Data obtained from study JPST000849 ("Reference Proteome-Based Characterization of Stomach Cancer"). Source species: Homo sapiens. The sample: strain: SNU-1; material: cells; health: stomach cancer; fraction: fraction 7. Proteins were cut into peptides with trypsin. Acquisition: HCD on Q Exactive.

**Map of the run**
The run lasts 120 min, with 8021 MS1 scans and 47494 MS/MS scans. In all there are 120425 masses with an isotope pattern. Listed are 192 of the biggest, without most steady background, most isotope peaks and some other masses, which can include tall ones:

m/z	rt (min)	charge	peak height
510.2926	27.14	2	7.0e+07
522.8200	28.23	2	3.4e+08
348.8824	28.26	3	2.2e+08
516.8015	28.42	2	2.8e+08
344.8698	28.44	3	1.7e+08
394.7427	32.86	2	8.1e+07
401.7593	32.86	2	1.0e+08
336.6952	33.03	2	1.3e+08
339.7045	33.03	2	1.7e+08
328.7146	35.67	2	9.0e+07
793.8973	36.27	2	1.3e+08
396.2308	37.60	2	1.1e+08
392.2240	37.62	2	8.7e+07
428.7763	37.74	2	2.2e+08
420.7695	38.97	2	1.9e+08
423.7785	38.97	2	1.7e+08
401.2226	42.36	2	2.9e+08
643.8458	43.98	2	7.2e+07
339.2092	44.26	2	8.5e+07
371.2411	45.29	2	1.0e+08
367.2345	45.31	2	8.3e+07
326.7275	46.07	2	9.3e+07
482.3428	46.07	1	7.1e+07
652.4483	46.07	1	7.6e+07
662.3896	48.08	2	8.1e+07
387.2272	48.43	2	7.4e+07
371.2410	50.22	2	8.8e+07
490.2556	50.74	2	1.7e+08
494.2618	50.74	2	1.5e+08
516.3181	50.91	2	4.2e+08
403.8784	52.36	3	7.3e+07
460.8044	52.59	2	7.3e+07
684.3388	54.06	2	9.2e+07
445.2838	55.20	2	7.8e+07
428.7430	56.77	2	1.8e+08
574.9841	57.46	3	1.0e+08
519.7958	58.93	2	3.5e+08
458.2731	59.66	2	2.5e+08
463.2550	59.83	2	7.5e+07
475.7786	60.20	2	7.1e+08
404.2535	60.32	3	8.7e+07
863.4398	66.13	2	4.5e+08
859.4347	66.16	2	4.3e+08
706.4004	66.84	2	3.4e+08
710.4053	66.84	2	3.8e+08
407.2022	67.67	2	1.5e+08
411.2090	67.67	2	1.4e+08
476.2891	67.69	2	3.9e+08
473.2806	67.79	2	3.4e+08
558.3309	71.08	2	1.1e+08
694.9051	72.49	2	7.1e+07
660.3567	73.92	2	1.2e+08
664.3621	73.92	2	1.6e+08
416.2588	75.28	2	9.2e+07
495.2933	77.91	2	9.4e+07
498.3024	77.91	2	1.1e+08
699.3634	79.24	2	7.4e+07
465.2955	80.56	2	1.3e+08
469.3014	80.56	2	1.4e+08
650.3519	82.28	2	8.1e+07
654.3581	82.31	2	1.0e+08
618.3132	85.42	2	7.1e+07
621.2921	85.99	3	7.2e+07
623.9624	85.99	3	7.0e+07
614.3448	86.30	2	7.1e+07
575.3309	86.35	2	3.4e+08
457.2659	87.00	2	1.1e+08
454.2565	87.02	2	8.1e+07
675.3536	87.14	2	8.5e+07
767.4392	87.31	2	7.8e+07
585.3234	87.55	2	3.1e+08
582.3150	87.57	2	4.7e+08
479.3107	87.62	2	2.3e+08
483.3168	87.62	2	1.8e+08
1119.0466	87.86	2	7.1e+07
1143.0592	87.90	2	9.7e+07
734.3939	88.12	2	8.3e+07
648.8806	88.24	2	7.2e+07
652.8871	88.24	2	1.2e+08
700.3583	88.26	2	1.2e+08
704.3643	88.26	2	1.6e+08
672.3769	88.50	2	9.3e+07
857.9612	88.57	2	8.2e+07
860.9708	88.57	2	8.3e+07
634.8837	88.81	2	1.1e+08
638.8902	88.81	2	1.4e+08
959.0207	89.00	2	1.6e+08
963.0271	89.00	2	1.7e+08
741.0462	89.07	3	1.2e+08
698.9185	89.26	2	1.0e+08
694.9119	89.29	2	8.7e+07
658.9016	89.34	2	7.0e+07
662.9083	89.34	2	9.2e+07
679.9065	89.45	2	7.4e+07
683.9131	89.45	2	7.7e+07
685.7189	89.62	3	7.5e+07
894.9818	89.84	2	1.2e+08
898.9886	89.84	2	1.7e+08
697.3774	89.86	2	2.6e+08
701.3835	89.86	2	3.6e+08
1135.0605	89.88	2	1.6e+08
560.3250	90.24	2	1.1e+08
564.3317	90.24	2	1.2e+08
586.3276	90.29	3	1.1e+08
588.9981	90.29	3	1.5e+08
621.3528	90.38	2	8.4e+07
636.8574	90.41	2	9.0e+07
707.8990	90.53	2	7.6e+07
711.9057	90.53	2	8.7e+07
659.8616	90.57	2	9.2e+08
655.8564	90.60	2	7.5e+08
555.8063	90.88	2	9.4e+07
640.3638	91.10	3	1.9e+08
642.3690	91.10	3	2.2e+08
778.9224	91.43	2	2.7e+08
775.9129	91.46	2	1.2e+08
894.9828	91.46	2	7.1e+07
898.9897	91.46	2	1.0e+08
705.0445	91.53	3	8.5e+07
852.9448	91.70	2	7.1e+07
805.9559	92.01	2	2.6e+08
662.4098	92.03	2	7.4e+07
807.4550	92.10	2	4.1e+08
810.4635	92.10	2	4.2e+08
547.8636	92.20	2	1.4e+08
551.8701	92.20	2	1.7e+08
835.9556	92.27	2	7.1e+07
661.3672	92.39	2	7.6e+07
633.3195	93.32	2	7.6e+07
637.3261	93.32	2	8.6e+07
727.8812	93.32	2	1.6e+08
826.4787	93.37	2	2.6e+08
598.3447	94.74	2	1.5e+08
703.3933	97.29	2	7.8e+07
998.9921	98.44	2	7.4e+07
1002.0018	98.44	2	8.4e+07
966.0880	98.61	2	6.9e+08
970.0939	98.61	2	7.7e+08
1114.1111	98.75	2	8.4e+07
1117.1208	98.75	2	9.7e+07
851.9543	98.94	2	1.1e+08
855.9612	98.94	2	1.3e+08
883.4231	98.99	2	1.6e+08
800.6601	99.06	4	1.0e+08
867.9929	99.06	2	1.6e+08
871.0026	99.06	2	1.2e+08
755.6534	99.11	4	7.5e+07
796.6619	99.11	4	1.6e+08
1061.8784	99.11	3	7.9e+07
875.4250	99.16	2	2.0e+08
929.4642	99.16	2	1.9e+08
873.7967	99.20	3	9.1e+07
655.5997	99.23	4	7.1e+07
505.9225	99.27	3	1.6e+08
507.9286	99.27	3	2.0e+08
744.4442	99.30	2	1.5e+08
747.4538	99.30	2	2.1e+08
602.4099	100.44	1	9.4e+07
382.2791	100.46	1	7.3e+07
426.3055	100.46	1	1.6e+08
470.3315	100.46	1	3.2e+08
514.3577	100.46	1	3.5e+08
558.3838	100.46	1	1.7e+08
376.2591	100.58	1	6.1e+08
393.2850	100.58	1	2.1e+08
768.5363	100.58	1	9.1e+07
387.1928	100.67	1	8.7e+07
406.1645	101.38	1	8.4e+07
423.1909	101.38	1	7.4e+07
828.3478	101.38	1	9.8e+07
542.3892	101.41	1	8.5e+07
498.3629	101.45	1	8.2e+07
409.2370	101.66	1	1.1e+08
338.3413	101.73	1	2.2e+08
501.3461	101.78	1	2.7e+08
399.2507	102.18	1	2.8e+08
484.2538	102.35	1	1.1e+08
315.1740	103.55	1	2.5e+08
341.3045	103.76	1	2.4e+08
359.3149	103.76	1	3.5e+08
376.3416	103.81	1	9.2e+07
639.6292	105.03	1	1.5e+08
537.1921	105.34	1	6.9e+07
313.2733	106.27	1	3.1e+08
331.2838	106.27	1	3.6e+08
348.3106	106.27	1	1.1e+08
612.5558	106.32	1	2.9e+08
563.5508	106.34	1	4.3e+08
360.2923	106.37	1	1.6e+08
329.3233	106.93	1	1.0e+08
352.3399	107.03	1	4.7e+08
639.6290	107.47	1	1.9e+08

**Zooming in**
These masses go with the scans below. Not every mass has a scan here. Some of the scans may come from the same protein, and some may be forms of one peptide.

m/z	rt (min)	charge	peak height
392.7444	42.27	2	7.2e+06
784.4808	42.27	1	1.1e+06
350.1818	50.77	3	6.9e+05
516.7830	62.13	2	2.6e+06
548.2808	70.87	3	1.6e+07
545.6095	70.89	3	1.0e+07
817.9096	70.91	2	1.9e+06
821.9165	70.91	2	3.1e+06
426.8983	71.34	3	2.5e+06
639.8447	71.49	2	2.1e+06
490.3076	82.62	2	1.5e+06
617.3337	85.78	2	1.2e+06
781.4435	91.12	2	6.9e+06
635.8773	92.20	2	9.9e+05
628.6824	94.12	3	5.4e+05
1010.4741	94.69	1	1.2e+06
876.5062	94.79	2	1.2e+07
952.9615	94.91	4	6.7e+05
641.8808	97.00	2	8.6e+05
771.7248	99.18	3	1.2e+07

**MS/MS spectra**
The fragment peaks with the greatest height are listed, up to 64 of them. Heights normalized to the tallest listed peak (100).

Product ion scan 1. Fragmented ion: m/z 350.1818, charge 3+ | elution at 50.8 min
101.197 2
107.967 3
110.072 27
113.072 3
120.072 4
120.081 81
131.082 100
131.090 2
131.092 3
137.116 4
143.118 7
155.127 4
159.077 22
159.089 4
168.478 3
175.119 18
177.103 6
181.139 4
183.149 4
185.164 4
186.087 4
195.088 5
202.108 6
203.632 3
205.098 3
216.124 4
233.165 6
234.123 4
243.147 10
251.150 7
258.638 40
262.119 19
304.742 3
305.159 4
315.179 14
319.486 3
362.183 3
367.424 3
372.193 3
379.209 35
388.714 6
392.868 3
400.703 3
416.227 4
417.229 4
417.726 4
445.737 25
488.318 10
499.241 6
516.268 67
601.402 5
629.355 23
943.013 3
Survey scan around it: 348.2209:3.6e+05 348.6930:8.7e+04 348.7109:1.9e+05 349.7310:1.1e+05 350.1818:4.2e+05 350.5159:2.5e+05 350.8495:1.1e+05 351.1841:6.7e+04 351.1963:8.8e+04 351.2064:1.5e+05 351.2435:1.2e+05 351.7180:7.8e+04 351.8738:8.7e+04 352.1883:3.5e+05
Putative IDs:
1. SAGGFIHGFR, probability 0.99
From: FAD-dependent oxidoreductase domain-containing protein 2 (FOXRED2, Q8IWF2)
Peak annotations: a2 (131.082), F immonium (120.081), y4 (516.268), y4++ (258.638), y3 (379.209), H immonium (110.072), y8++ (445.737), y5 (629.355), b2 (159.077), internal GGF (262.119), y1 (175.119), y5++ (315.179), internal IH (251.150), y6++ (388.714), y4-NH3 (499.241), internal GF-CO (177.103), internal HG (195.088), y2-NH3 (305.159), y7++ (417.229), internal AGG (186.087), y3-NH3 (362.183), internal GF (205.098)

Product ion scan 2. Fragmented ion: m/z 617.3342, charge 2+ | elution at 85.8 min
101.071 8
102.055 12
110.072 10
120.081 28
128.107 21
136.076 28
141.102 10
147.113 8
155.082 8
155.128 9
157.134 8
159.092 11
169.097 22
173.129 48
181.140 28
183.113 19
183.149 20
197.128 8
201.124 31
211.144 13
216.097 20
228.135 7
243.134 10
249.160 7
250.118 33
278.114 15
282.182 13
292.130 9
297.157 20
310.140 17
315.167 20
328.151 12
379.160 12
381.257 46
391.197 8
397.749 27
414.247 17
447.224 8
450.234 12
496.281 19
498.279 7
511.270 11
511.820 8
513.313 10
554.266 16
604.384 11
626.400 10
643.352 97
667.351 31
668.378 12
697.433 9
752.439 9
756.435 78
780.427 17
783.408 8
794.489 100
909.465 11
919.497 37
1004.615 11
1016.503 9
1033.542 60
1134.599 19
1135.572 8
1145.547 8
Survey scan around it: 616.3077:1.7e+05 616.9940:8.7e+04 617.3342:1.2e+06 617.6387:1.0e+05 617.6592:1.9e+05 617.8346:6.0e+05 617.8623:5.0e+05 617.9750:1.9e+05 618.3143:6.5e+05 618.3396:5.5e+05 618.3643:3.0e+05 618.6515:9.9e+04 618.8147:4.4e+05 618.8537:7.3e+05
Putative IDs:
1. VTNYIFDSLR[Label:13C(6)], probability 0.99
From: TBC1 domain family member 15 (TBC1D15, Q8TC07)
Peak annotations: y5 (643.352), y6 (756.435), y8 (1033.542), a2 (173.129), y3 (381.257), y7 (919.497), internal NY-CO (250.118), b2 (201.124), Y immonium (136.076), y1 (181.140), F immonium (120.081), b3-H2O (297.157), internal TN (216.097), b3 (315.167), b2-H2O (183.113), y4 (496.281), y9 (1134.599), internal NY (278.114), internal TNY (379.160), internal NYI (391.197)

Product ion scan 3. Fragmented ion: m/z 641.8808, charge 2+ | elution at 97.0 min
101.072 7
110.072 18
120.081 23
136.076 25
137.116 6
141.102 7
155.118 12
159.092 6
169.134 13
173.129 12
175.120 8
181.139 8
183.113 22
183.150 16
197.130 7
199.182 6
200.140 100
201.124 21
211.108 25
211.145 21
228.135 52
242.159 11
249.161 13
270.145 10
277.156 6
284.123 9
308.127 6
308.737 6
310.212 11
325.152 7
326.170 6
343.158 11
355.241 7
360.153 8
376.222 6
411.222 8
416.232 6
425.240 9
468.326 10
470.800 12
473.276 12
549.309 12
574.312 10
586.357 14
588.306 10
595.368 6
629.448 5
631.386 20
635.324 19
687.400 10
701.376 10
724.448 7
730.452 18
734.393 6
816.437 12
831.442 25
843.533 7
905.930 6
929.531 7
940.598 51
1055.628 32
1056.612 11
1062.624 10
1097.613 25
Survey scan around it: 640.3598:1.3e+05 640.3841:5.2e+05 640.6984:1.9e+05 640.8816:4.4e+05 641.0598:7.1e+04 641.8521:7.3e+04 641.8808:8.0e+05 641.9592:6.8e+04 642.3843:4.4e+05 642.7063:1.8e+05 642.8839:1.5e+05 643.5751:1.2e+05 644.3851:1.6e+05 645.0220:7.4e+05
Putative IDs:
1. NLDPLVYLLSK[Label:13C(6)15N(2)], probability 0.99
From: Gamma-tubulin complex component 2 (TUBGCP2, Q9BSJ2)
Peak annotations: a2 (200.140), b2 (228.135), y8 (940.598), y9 (1055.628), Y immonium (136.076), b2-NH3 (211.108), internal LS-H2O (183.113), internal PL (211.145), internal LS (201.124), y5 (631.386), y6 (730.452), internal PL-CO (183.150), internal PLVYL (586.357), internal YL-CO (249.161), internal PLVY (473.276), y8++ (470.800), internal LS-CO (173.129), y2 (242.159), internal PLV (310.212), b3 (343.158), y4 (468.326), internal DPLV (425.240), y7 (843.533), b3-H2O (325.152), y3 (355.241), internal LDP (326.170), y1-H2O (137.116), internal YL (277.156), internal LVY (376.222)

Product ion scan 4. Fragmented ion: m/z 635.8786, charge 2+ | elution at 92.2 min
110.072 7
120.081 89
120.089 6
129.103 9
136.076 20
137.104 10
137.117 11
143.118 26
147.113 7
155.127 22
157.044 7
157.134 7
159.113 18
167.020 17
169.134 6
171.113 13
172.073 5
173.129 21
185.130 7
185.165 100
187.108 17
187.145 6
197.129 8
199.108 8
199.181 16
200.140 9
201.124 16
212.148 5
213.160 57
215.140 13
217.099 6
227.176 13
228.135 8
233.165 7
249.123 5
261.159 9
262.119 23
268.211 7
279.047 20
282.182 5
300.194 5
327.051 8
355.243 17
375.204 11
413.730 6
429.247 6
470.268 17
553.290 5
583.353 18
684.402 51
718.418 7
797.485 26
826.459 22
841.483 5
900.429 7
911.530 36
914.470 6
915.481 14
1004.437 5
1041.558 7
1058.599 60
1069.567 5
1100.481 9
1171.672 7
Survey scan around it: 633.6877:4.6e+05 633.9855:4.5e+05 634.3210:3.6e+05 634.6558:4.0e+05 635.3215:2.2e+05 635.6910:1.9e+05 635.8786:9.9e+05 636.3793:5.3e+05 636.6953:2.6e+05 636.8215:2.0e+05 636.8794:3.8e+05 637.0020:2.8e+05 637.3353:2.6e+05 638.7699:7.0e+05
Putative IDs:
1. VLFNITLDSIK[Label:13C(6)15N(2)], probability 0.99
From: Chaperone Ric-8A (RIC8A, Q9NPQ8)
Peak annotations: a2 (185.165), F immonium (120.081), y9 (1058.599), b2 (213.160), y6 (684.402), y8 (911.530), y7 (797.485), internal FN (262.119), y1 (155.127), internal SI-CO (173.129), y5 (583.353), y4 (470.268), y3 (355.243), internal SI (201.124), internal IT (215.140), y1-H2O (137.117), internal LFN (375.204), internal LF (261.159), internal NI-CO (200.140), internal IT-H2O (197.129), internal NI (228.135), internal LF-CO (233.165), y10 (1171.672), y2 (268.211), internal IT-CO (187.145)

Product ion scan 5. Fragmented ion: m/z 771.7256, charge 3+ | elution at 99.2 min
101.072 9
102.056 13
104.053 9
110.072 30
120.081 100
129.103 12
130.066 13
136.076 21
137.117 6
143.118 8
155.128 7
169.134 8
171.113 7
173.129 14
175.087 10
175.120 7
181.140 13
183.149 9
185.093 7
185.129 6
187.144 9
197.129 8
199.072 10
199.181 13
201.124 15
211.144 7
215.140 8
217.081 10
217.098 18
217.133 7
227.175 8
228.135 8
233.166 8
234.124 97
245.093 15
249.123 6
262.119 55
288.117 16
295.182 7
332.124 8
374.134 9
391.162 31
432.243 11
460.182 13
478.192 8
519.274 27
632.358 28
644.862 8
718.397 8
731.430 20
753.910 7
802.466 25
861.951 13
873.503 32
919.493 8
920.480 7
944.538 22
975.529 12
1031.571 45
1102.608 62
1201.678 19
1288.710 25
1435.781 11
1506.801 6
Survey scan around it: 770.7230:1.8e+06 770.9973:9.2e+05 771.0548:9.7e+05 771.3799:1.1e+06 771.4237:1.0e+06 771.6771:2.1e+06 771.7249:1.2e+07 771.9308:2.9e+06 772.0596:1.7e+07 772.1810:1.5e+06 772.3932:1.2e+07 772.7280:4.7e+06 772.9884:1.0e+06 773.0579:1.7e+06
Putative IDs:
1. NFESLSEAFSVASAAAVLSHNR[Label:13C(6)], probability 0.99
From: Dolichyl-diphosphooligosaccharide--protein glycosyltransferase subunit 2 (RPN2, P04844)
Peak annotations: F immonium (120.081), a2 (234.124), y11 (1102.608), b2 (262.119), y10 (1031.571), y8 (873.503), b3 (391.162), H immonium (110.072), y5 (632.358), y4 (519.274), y13 (1288.710), y7 (802.466), y9 (944.538), y6 (731.430), y12 (1201.678), internal SEA (288.117), internal SL (201.124), b2-NH3 (245.093), internal SL-CO (173.129), b4-H2O (460.182), y1 (181.140), y17++ (861.951), E immonium (102.056), y3 (432.243), y14 (1435.781), internal ES (217.081), internal ES-H2O (199.072), b3-NH3 (374.134), internal VA-CO (143.118), y14++ (718.397), y13++ (644.862), b4 (478.192), internal VA (171.113), y2 (295.182), y15++ (753.910), y15 (1506.801)

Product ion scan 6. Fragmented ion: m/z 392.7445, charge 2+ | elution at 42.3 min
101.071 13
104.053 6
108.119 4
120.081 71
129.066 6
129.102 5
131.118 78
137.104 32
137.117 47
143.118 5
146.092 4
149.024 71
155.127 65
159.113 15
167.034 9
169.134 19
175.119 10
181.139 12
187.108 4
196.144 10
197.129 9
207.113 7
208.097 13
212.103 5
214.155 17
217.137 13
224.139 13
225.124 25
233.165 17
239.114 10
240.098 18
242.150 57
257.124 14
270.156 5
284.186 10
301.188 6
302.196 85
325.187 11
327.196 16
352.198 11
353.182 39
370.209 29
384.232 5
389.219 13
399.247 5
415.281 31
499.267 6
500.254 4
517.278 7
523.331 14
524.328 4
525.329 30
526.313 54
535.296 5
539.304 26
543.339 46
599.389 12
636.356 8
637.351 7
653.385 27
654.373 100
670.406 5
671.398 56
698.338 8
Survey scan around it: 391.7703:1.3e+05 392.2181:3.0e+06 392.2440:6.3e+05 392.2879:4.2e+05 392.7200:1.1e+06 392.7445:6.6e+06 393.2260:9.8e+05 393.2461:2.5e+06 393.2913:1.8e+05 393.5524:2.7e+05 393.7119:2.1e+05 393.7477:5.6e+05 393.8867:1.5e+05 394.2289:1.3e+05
Putative IDs:
1. LGAQFLK[Label:13C(6)15N(2)], probability 0.98
From: MANSC domain-containing protein 4 (MANSC4, A6NHS7)
Peak annotations: y6-NH3 (654.373), F immonium (120.081), y1 (155.127), b3 (242.150), y6 (671.398), y4-NH3 (526.313), y1-H2O (137.117), y4 (543.339), b4-NH3 (353.182), y3 (415.281), y4-H2O (525.329), b4 (370.209), a3 (214.155), internal GAQ (257.124), Q immonium (101.071), internal QFL (389.219), b3-H2O (224.139), b4-H2O (352.198), b5 (517.278), b5-H2O (499.267), internal GA (129.066), a2 (143.118), parent-NH3++ (384.232), b5-NH3 (500.254)

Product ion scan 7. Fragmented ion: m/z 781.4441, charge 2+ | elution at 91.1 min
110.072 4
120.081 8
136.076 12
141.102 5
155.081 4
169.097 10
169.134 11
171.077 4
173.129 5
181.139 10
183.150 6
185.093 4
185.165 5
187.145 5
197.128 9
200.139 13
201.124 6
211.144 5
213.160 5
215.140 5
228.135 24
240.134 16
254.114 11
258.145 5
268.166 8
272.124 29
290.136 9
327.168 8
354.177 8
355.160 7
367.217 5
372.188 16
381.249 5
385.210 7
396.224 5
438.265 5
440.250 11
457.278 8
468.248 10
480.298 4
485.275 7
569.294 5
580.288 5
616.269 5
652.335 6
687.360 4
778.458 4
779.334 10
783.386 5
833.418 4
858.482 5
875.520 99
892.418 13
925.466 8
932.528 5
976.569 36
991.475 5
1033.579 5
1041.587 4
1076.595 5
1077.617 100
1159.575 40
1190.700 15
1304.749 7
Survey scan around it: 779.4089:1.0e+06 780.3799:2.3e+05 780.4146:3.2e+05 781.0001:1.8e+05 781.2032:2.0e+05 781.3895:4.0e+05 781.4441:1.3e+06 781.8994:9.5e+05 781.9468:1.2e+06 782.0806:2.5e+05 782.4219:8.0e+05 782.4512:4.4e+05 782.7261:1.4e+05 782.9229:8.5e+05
Putative IDs:
1. GSLNITTPGLQIWR[Label:13C(6)], probability 0.99
From: Villin-1 (VIL1, P09327)
Peak annotations: y9 (1077.617), y7 (875.520), y8 (976.569), internal LN (228.135), b3-H2O (240.134), b4 (372.188), y10 (1190.700), internal LN-CO (200.139), b5-NH3 (468.248), y1 (181.139), internal IT-H2O (197.128), a5 (457.278), b4-H2O (354.177), internal PGL (268.166), y11 (1304.749), b4-NH3 (355.160), b5 (485.275), internal SL (201.124), y2 (367.217), internal SL-CO (173.129), b6-NH3 (569.294), y7++ (438.265), b3 (258.145), internal IT (215.140), internal IT-CO (187.145), internal PGLQ (396.224), y3 (480.298), internal PG (155.081)

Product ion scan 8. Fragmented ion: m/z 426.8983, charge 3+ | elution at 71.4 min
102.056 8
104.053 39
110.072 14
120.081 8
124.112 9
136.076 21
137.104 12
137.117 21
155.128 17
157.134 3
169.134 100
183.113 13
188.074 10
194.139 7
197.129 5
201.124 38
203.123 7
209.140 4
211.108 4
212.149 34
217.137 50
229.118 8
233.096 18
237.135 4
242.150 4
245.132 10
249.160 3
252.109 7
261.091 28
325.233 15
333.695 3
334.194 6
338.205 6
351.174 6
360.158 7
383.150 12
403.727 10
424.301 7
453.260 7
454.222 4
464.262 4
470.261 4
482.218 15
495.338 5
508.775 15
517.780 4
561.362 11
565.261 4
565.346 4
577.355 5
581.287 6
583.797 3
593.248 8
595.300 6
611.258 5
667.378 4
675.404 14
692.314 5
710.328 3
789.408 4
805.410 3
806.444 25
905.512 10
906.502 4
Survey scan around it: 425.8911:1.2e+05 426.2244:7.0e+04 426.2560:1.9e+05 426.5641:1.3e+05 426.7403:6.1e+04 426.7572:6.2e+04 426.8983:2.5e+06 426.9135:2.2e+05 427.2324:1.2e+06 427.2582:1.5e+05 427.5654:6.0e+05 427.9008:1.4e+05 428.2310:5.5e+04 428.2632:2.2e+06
Putative IDs:
1. LMEVMNHVLGK[Label:13C(6)15N(2)], probability 0.99
From: Villin-1 (VIL1, P09327)
Peak annotations: a2 (217.137), M immonium (104.053), y2 (212.149), y7 (806.444), y1-H2O (137.117), y1 (155.128), y3 (325.233), internal VMNH (482.218), y9-H2O++ (508.775), y6 (675.404), H immonium (110.072), internal MNH (383.150), y5 (561.362), y7++ (403.727), y8 (905.512), b2 (245.132), E immonium (102.056), y8++ (453.260), y4 (424.301), internal MEV (360.158), y2-H2O (194.139), y6++ (338.205), y9++ (517.780), internal NHVL (464.262)

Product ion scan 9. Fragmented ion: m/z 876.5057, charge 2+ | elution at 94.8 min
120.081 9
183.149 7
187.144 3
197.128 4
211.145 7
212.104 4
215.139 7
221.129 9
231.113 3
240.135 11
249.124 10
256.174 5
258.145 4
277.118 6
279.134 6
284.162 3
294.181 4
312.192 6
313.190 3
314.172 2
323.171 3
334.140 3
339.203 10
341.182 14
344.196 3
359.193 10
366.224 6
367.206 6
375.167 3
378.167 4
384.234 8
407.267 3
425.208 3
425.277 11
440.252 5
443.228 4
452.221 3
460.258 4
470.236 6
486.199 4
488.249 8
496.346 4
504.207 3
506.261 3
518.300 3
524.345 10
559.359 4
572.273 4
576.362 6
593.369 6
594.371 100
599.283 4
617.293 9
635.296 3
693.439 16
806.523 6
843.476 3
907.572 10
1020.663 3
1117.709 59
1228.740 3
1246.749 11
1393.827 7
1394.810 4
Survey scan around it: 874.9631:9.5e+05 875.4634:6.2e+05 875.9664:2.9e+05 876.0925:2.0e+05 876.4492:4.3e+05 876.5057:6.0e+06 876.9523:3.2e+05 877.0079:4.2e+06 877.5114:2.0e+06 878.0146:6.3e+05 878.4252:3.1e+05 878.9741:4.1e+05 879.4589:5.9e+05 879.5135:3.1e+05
Putative IDs:
1. GSLTFEPLTLVPIQTK[Label:13C(6)15N(2)], probability 0.99
From: Xaa-Pro aminopeptidase 1 (XPNPEP1, Q9NQW7)
Peak annotations: y5 (594.371), y10 (1117.709), y6 (693.439), b4-H2O (341.182), y11 (1246.749), b3-H2O (240.135), internal PLTL (425.277), internal PLTLV (524.345), y8 (907.572), b4 (359.193), internal TF (249.124), internal PIQ (339.203), F immonium (120.081), internal TF-CO (221.129), b6-H2O (617.293), y3 (384.234), b5-H2O (488.249), y12 (1393.827), internal PL (211.145), internal LT (215.139), internal PL-CO (183.149), y7 (806.523), internal FE (277.118), internal PLT (312.192), y5-H2O (576.362), y3-H2O (366.224), y3-NH3 (367.206), internal PIQT (440.252), y2 (256.174), b3 (258.145), internal PLT-H2O (294.181), internal TFE (378.167), internal VP (197.128), y10++ (559.359), y9 (1020.663), b5 (506.261), internal TF-H2O (231.113), internal LT-CO (187.144), y11-H2O (1228.740)

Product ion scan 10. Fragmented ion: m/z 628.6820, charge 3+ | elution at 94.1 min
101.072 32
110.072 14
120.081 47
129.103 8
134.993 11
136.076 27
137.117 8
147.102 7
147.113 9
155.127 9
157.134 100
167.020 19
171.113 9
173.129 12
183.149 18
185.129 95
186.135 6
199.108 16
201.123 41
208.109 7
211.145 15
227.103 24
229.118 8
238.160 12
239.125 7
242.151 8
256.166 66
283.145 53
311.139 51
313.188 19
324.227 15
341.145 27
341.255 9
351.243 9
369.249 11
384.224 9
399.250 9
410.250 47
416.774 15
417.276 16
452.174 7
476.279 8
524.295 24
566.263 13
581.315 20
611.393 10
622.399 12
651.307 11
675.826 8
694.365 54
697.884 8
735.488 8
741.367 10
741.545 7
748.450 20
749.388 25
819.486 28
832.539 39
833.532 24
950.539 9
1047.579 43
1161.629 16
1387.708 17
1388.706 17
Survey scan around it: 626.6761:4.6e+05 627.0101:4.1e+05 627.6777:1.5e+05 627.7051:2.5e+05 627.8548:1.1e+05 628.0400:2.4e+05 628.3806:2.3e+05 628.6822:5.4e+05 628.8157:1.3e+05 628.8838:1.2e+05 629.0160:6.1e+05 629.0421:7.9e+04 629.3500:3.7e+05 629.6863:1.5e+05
Putative IDs:
1. AIALQPENPMAHFLLGR[Label:13C(6)], probability 0.99
From: Regulator of microtubule dynamics protein 3 (RMDN3, Q96TC7)
Peak annotations: a2 (157.134), b2 (185.129), b3 (256.166), y12++ (694.365), y7++ (410.250), F immonium (120.081), y9 (1047.579), Q immonium (101.072), y7 (819.486), internal PEN (341.145), y13-H2O++ (749.388), y9++ (524.295), internal PE (227.103), y6 (748.450), y10++ (581.315), internal ALQ (313.188), y12 M+1 (1388.706), y12 (1387.708), internal PE-CO (199.108), y10 (1161.629), H immonium (110.072), y2 (238.160), b4 (369.249), y5 (611.393), a4 (341.255), y3 (351.243), internal LG (171.113), y8 (950.539), internal LQ (242.151), b2 M+1 (186.135)

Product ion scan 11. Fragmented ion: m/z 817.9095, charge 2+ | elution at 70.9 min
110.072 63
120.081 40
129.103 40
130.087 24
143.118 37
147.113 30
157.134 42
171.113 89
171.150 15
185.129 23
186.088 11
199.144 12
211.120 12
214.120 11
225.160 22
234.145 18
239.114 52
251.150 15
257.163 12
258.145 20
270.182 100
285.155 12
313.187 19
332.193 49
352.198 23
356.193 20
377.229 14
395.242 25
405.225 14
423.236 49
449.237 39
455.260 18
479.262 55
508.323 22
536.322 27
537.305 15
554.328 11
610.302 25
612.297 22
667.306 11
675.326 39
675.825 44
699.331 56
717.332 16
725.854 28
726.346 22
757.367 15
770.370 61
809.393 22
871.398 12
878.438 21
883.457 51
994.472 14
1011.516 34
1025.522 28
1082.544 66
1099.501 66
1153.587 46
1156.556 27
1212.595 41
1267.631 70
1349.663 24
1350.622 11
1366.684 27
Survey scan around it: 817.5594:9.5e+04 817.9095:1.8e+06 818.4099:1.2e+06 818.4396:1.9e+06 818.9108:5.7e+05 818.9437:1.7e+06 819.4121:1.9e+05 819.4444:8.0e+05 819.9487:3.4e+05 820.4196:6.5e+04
Putative IDs:
1. AITHLNNNFMFGQK, probability 0.99
From: Heterogeneous nuclear ribonucleoprotein L (HNRNPL, P14866)
Peak annotations: y9 (1099.501), H immonium (110.072), y4 (479.262), internal TH (239.114), b4 (423.236), y3 (332.193), y11++ M+1 (675.825), a2 (157.134), y10 (1212.595), F immonium (120.081), y1-H2O (129.103), y11++ (675.326), y1 (147.113), b9 (1025.522), y12++ (725.854), b5 (536.322), b10 (1156.556), a4 (395.242), y5 (610.302), y11 (1349.663), y1-NH3 (130.087), b2 (185.129), internal ITH (352.198), parent-NH3++ (809.393), a5 (508.323), b8 (878.438), y2-NH3 (258.145), y12-NH3++ (717.332), y6 (757.367), internal HL (251.150), b4-H2O (405.225), y2-H2O (257.163), internal TH-CO (211.120), internal GQ (186.088)
Probable second peptide in the scan: AVVVNAAQLASYSQSK (2+, m/z 818.44): b2 (171.113), y2 (234.145), b3 (270.182), y4 (449.237), b6 (554.328), y5 (612.297), y6 (699.331), y7 (770.370), y8 (883.457), y9 (1011.516), y10 (1082.544), y11 (1153.587), y12 (1267.631)

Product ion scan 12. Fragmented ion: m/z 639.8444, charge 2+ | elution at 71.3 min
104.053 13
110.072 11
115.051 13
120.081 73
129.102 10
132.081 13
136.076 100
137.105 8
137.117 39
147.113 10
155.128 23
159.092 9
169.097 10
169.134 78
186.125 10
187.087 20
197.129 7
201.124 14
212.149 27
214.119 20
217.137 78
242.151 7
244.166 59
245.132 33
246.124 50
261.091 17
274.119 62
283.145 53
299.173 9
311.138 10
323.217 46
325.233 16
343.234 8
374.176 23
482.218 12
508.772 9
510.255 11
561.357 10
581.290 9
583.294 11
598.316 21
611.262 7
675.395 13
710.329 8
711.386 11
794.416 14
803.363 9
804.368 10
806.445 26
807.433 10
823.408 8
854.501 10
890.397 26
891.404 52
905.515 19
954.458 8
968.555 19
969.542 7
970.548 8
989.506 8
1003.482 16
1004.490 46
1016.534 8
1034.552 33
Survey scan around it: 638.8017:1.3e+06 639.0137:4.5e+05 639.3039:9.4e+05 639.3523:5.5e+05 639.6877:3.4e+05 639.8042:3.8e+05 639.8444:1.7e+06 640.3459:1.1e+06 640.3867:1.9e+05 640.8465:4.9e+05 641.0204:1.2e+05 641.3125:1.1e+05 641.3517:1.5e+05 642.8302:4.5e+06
Same neutral mass as scan 8, in a different charge state and at about the same time. The peaks in common include that scan's b2, y1, y2, y3, y5, y6, y7 and y8.
Putative IDs:
1. LMEVMNHVLGK[Label:13C(6)15N(2)], probability 0.99
From: Villin-1 (VIL1, P09327)
Peak annotations: a2 (217.137), y1-H2O (137.117), b2 (245.132), y9 (1034.552), y2 (212.149), y7 (806.445), b3 (374.176), y1 (155.128), y8 (905.515), y3 (325.233), y6 (675.395), M immonium (104.053), internal VMNH (482.218), y10++ (583.294), H immonium (110.072), y5 (561.357), y9-H2O++ (508.772), y9-H2O (1016.534), b8 (954.458)

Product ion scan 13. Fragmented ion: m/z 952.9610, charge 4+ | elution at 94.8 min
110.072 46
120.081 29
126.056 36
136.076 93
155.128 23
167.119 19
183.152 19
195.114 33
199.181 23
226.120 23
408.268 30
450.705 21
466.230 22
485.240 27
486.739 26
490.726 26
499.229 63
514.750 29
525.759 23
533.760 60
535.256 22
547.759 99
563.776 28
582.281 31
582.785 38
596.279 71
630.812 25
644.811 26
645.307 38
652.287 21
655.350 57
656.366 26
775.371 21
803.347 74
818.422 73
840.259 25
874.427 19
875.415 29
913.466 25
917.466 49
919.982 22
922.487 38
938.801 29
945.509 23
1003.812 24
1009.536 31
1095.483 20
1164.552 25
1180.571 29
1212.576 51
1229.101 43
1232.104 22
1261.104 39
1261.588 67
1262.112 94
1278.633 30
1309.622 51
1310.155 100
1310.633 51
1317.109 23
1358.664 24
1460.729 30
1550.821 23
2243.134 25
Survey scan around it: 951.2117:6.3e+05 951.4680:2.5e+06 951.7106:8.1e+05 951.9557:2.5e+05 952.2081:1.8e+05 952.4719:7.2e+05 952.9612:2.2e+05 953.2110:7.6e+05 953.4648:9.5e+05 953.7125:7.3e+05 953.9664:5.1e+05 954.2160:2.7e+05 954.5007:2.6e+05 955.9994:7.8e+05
Putative IDs:
1. YGPQYGHPPPPPPPPEYGPHADSPVLM[Oxidation]VYGLDQSK[Label:13C(6)15N(2)], probability 0.90
From: Heterogeneous nuclear ribonucleoprotein L (HNRNPL, P14866)
Peak annotations: b10++ (547.759), Y immonium (136.076), b7 (803.347), y7 (818.422), b11++ (596.279), b9++ (499.229), y6 (655.350), y22++ (1212.576), y24++ (1309.622), y8 (917.466), H immonium (110.072), y23-CH4SO++ (1229.101), y23++ (1261.104), b12++ M+1 (645.307), y13 (1460.729), y4 (485.240), b9-NH3++ (490.726), b12++ (644.811), y32+++ (1164.552), y1 (155.128), b8++ (450.705)

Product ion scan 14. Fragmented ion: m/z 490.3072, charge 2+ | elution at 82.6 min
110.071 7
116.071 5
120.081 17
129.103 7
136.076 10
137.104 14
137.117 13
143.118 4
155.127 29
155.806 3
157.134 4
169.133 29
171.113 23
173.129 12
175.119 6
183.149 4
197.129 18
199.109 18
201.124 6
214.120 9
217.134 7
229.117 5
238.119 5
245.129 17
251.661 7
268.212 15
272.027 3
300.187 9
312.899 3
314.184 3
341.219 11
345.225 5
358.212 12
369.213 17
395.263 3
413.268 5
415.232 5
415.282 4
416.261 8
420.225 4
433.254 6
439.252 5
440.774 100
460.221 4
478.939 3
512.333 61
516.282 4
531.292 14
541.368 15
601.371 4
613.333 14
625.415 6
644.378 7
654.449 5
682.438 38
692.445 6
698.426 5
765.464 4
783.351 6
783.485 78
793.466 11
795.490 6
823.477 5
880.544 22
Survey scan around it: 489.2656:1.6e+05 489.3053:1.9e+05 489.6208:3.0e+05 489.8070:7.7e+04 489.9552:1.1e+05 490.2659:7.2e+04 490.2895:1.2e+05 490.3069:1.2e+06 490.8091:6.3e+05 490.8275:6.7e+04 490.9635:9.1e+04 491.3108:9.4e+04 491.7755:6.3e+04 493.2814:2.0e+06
Putative IDs:
1. VPTGLPFIK[Label:13C(6)15N(2)], probability 0.99
From: Protein-S-isoprenylcysteine O-methyltransferase (ICMT, O60725)
Peak annotations: y8++ (440.774), y7 (783.485), y4 (512.333), y6 (682.438), a2 (169.133), y1 (155.127), internal GL (171.113), y8 (880.544), internal PT (199.109), b2 (197.129), internal PTGL (369.213), internal PF (245.129), F immonium (120.081), y2 (268.212), internal PTGLPF (613.333), y1-H2O (137.117), internal LPF (358.212), internal PF-CO (217.134), y5 (625.415), internal GLPF (415.232), y3 (415.282), internal GL-CO (143.118)

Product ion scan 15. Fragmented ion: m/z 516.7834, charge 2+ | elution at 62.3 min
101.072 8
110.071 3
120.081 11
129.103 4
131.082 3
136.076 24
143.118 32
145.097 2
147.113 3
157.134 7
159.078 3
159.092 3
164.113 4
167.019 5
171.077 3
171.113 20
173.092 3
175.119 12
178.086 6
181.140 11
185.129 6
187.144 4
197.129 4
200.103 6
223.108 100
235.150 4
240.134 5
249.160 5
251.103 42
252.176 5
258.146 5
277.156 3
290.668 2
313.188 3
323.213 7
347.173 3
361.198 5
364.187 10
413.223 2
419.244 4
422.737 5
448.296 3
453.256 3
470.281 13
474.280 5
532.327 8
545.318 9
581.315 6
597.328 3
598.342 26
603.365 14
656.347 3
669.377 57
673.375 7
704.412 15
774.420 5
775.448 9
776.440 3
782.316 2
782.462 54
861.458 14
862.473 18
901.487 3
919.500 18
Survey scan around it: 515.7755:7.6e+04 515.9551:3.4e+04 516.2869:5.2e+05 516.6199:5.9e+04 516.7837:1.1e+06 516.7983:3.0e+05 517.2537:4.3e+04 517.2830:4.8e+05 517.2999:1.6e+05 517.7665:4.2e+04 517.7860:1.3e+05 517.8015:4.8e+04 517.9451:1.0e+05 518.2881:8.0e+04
Putative IDs:
1. SYLAQFAAR[Label:13C(6)], probability 0.99
From: Eukaryotic translation initiation factor 4 gamma 2 (EIF4G2, P78344)
Peak annotations: a2 (223.108), y6 (669.377), y7 (782.462), b2 (251.103), y5 (598.342), Y immonium (136.076), y4 (470.281), F immonium (120.081), y1 (181.140), b3 (364.187), Q immonium (101.072), internal LA-CO (157.134), y3 (323.213), internal AQ (200.103), internal LA (185.129), y5-NH3 (581.315), internal YL-CO (249.160), y2 (252.176), y1-NH3 (164.113), y2-NH3 (235.150), y4-NH3 (453.256), internal LAQ (313.188), internal YL (277.156), internal AQF (347.173)

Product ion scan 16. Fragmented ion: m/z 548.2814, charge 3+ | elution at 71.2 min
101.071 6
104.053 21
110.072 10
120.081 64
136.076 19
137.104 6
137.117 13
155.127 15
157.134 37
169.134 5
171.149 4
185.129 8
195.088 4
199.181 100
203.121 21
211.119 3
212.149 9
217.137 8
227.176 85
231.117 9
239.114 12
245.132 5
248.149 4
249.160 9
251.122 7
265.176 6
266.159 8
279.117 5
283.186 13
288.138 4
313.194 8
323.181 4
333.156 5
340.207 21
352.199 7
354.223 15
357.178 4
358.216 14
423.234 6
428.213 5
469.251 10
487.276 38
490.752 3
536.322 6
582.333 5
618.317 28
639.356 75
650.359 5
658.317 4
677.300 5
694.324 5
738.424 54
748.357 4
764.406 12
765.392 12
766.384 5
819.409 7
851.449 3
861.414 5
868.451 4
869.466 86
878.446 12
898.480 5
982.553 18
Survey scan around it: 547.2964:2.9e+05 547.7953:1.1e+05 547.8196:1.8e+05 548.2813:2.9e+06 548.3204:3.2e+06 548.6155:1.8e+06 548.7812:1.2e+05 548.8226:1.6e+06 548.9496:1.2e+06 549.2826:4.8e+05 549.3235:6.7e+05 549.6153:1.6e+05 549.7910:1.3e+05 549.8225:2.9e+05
Against scan 11, the neutral mass is about 8.02 Da heavier. The peaks in common include scan 11's b2, b4, b5 and b8. Shifted by that mass: that scan's y1 to 155.127, y3 to 340.207, y4 to 487.276, y5 to 618.317, y6 to 765.392.
Putative IDs:
1. AITHLNNNFMFGQK[Label:13C(6)15N(2)], probability 0.99
From: Heterogeneous nuclear ribonucleoprotein L (HNRNPL, P14866)
Peak annotations: F immonium (120.081), y4 (487.276), a2 (157.134), y5 (618.317), M immonium (104.053), y3 (340.207), y1 (155.127), y1-H2O (137.117), y2 (283.186), b8 (878.446), y6 (765.392), b7 (764.406), H immonium (110.072), b2 (185.129), y2-NH3 (266.159), internal ITH (352.199), b5 (536.322), Q immonium (101.071), y2-H2O (265.176), b4 (423.234), internal FGQ (333.156), b6 (650.359), y3-NH3 (323.181), y6-NH3 (748.357)

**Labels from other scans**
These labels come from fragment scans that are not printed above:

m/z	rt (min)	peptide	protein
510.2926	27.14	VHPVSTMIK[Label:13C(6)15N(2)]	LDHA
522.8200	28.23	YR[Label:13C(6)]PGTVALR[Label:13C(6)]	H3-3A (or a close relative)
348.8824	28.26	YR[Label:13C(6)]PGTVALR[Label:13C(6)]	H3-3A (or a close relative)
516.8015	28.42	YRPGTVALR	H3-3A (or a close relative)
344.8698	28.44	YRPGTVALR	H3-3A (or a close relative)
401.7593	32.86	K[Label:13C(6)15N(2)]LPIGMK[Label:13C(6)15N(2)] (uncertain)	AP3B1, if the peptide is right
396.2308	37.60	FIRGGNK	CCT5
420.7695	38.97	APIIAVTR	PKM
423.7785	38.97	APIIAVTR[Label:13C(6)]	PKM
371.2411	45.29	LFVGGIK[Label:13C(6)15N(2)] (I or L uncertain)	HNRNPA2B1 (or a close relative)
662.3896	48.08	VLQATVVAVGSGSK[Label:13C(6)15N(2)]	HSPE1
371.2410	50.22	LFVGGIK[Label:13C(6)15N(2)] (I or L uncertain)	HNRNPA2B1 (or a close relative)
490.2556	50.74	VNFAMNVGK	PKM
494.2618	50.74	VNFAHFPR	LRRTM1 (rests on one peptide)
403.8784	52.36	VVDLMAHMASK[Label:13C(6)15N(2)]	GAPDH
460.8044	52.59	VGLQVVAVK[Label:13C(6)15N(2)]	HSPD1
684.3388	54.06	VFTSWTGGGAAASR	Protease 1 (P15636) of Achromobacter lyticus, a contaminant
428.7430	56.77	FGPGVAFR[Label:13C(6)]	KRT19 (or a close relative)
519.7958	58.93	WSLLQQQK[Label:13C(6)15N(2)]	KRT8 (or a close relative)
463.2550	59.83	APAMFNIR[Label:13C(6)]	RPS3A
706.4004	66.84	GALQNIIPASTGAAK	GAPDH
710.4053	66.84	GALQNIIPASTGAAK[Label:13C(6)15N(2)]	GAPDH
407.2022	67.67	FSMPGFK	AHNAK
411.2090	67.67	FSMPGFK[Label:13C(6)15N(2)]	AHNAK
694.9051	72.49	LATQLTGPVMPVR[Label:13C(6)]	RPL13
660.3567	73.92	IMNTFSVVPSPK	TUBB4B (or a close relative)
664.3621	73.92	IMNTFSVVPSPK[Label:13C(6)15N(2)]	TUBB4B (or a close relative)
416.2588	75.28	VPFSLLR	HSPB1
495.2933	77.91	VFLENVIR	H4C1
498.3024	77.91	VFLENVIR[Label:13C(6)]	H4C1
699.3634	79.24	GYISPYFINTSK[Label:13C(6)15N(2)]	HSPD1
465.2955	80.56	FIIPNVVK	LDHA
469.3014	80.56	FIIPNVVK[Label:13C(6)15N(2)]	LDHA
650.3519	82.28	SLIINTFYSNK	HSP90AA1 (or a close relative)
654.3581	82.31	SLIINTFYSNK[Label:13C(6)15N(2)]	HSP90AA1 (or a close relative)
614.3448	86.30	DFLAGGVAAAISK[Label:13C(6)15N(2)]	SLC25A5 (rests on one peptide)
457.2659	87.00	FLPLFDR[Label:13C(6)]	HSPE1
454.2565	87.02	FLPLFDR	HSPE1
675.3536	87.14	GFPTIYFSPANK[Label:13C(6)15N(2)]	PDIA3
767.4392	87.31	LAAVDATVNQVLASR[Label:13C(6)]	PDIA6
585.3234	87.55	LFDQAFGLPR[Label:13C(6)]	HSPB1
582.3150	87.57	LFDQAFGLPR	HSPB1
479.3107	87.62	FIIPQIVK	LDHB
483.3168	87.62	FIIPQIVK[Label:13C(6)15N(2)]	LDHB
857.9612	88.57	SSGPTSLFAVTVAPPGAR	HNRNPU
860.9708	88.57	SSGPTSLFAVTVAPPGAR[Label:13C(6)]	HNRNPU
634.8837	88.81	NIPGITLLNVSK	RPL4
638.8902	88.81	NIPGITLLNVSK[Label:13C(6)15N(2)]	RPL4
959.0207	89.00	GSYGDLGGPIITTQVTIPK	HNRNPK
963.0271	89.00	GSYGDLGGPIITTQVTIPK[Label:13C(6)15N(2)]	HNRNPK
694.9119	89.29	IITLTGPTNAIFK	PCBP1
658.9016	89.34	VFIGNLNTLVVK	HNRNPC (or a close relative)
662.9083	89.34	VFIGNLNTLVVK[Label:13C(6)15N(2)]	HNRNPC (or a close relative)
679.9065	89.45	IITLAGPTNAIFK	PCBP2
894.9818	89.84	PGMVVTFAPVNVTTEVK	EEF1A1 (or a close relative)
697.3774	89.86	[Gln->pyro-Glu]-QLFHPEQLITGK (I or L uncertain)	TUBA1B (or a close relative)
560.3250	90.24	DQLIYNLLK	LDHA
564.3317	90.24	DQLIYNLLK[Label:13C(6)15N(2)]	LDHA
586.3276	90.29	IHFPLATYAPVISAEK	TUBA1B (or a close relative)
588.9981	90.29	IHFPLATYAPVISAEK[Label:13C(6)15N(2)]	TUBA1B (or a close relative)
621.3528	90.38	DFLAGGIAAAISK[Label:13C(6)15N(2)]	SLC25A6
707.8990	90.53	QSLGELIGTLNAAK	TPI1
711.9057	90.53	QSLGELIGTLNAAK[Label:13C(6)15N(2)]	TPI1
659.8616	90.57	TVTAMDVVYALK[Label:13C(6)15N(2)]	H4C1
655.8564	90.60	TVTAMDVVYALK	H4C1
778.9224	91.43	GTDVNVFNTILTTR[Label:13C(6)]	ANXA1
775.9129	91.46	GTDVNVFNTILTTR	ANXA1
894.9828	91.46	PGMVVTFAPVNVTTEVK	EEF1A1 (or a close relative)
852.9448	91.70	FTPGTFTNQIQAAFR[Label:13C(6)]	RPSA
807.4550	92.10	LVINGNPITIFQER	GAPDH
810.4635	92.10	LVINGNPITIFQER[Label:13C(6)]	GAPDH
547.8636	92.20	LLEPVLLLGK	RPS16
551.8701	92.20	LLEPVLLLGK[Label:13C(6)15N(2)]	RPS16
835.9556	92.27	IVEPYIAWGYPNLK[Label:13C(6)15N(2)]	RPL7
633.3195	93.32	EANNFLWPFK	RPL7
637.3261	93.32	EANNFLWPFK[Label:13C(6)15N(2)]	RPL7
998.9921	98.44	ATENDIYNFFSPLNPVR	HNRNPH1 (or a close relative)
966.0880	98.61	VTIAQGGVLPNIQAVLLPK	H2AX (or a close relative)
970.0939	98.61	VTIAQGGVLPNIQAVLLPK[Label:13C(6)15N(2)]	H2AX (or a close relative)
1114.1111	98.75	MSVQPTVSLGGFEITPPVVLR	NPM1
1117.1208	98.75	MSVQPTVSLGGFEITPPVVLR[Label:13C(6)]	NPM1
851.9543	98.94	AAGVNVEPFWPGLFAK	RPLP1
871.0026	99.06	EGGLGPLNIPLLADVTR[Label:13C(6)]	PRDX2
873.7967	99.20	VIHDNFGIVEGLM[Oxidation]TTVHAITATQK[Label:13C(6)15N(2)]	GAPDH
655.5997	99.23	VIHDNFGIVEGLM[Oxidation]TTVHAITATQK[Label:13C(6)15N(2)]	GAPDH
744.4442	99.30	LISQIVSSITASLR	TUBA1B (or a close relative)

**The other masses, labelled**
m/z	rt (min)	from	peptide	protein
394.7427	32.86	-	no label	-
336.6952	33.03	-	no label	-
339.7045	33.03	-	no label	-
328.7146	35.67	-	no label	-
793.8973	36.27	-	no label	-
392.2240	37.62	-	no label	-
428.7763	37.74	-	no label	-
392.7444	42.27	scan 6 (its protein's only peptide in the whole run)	LGAQFLK[Label:13C(6)15N(2)]	MANSC4 (rests on one peptide)
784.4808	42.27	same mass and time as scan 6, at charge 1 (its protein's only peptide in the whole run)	LGAQFLK[Label:13C(6)15N(2)]	MANSC4 (rests on one peptide)
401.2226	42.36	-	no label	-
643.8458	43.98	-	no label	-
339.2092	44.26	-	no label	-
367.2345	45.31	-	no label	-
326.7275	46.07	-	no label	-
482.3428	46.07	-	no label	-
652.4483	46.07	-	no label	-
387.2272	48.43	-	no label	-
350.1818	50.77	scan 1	SAGGFIHGFR	FOXRED2
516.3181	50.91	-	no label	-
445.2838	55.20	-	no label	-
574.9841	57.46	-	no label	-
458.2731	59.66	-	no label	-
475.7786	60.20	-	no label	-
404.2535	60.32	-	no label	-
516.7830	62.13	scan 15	SYLAQFAAR[Label:13C(6)]	EIF4G2
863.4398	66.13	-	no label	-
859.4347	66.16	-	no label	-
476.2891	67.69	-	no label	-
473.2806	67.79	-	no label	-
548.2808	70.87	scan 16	AITHLNNNFMFGQK[Label:13C(6)15N(2)]	HNRNPL
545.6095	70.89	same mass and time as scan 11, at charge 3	AITHLNNNFMFGQK	HNRNPL
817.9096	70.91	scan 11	AITHLNNNFMFGQK	HNRNPL
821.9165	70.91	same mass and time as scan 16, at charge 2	AITHLNNNFMFGQK[Label:13C(6)15N(2)]	HNRNPL
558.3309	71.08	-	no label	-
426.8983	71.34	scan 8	LMEVMNHVLGK[Label:13C(6)15N(2)]	VIL1
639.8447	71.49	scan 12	LMEVMNHVLGK[Label:13C(6)15N(2)]	VIL1
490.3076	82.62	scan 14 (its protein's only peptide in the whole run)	VPTGLPFIK[Label:13C(6)15N(2)]	ICMT (rests on one peptide)
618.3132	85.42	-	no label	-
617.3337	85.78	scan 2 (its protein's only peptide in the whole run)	VTNYIFDSLR[Label:13C(6)]	TBC1D15 (rests on one peptide)
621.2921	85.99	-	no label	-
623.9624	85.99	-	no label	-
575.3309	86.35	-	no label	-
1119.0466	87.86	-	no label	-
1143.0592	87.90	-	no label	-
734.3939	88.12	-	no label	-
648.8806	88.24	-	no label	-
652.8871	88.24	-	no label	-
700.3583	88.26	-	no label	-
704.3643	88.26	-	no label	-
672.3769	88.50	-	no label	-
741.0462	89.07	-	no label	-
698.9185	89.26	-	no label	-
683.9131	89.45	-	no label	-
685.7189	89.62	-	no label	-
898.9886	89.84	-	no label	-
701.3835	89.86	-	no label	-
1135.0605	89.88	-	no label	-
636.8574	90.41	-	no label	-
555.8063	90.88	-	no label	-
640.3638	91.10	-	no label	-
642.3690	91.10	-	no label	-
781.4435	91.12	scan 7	GSLNITTPGLQIWR[Label:13C(6)]	VIL1
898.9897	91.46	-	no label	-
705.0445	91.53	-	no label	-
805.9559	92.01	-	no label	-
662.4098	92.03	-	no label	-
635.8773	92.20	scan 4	VLFNITLDSIK[Label:13C(6)15N(2)]	RIC8A
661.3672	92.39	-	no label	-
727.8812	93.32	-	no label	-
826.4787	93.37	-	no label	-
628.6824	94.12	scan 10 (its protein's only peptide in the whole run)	AIALQPENPMAHFLLGR[Label:13C(6)]	RMDN3 (rests on one peptide)
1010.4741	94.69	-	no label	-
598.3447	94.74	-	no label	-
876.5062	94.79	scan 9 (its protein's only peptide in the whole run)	GSLTFEPLTLVPIQTK[Label:13C(6)15N(2)]	XPNPEP1 (rests on one peptide)
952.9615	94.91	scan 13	YGPQYGHPPPPPPPPEYGPHADSPVLM[Oxidation]VYGLDQSK[Label:13C(6)15N(2)]	HNRNPL
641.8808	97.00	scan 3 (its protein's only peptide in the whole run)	NLDPLVYLLSK[Label:13C(6)15N(2)]	TUBGCP2 (rests on one peptide)
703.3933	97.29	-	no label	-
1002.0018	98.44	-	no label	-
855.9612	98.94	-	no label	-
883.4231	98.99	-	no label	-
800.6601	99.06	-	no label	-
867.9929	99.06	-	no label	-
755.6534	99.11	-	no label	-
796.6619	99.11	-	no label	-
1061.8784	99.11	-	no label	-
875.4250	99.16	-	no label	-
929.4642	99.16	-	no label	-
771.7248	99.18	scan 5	NFESLSEAFSVASAAAVLSHNR[Label:13C(6)]	RPN2
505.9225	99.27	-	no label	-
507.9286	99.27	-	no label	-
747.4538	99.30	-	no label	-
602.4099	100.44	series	likely an ethoxylated polymer, in a series with steps of C2H4O	-
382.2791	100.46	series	likely an ethoxylated polymer, in a series with steps of C2H4O	-
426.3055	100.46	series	likely an ethoxylated polymer, in a series with steps of C2H4O	-
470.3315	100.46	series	likely an ethoxylated polymer, in a series with steps of C2H4O	-
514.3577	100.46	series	likely an ethoxylated polymer, in a series with steps of C2H4O	-
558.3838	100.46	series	likely an ethoxylated polymer, in a series with steps of C2H4O	-
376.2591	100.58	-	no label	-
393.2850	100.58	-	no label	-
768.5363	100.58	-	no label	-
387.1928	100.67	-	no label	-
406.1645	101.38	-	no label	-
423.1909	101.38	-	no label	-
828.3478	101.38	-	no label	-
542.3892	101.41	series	likely an ethoxylated polymer, in a series with steps of C2H4O	-
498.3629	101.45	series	likely an ethoxylated polymer, in a series with steps of C2H4O	-
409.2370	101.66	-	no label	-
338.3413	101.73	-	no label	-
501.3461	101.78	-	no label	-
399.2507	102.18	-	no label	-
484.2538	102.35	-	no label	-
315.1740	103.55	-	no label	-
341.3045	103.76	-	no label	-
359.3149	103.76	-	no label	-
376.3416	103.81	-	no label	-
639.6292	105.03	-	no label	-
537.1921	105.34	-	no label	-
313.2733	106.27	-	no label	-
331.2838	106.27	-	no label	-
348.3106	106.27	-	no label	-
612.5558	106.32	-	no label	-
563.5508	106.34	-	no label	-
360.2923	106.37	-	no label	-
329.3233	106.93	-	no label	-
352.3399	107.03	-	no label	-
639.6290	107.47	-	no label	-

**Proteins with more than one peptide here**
- Scans 7, 8 and 12: 2 peptides of Villin-1 (VIL1, P09327). These scans cover residues 10-23 and 222-232 of its 827 residues.
- Scans 11, 13 and 16: 2 peptides of Heterogeneous nuclear ribonucleoprotein L (HNRNPL, P14866). These scans cover residues 359-393 and 435-448 of its 589 residues.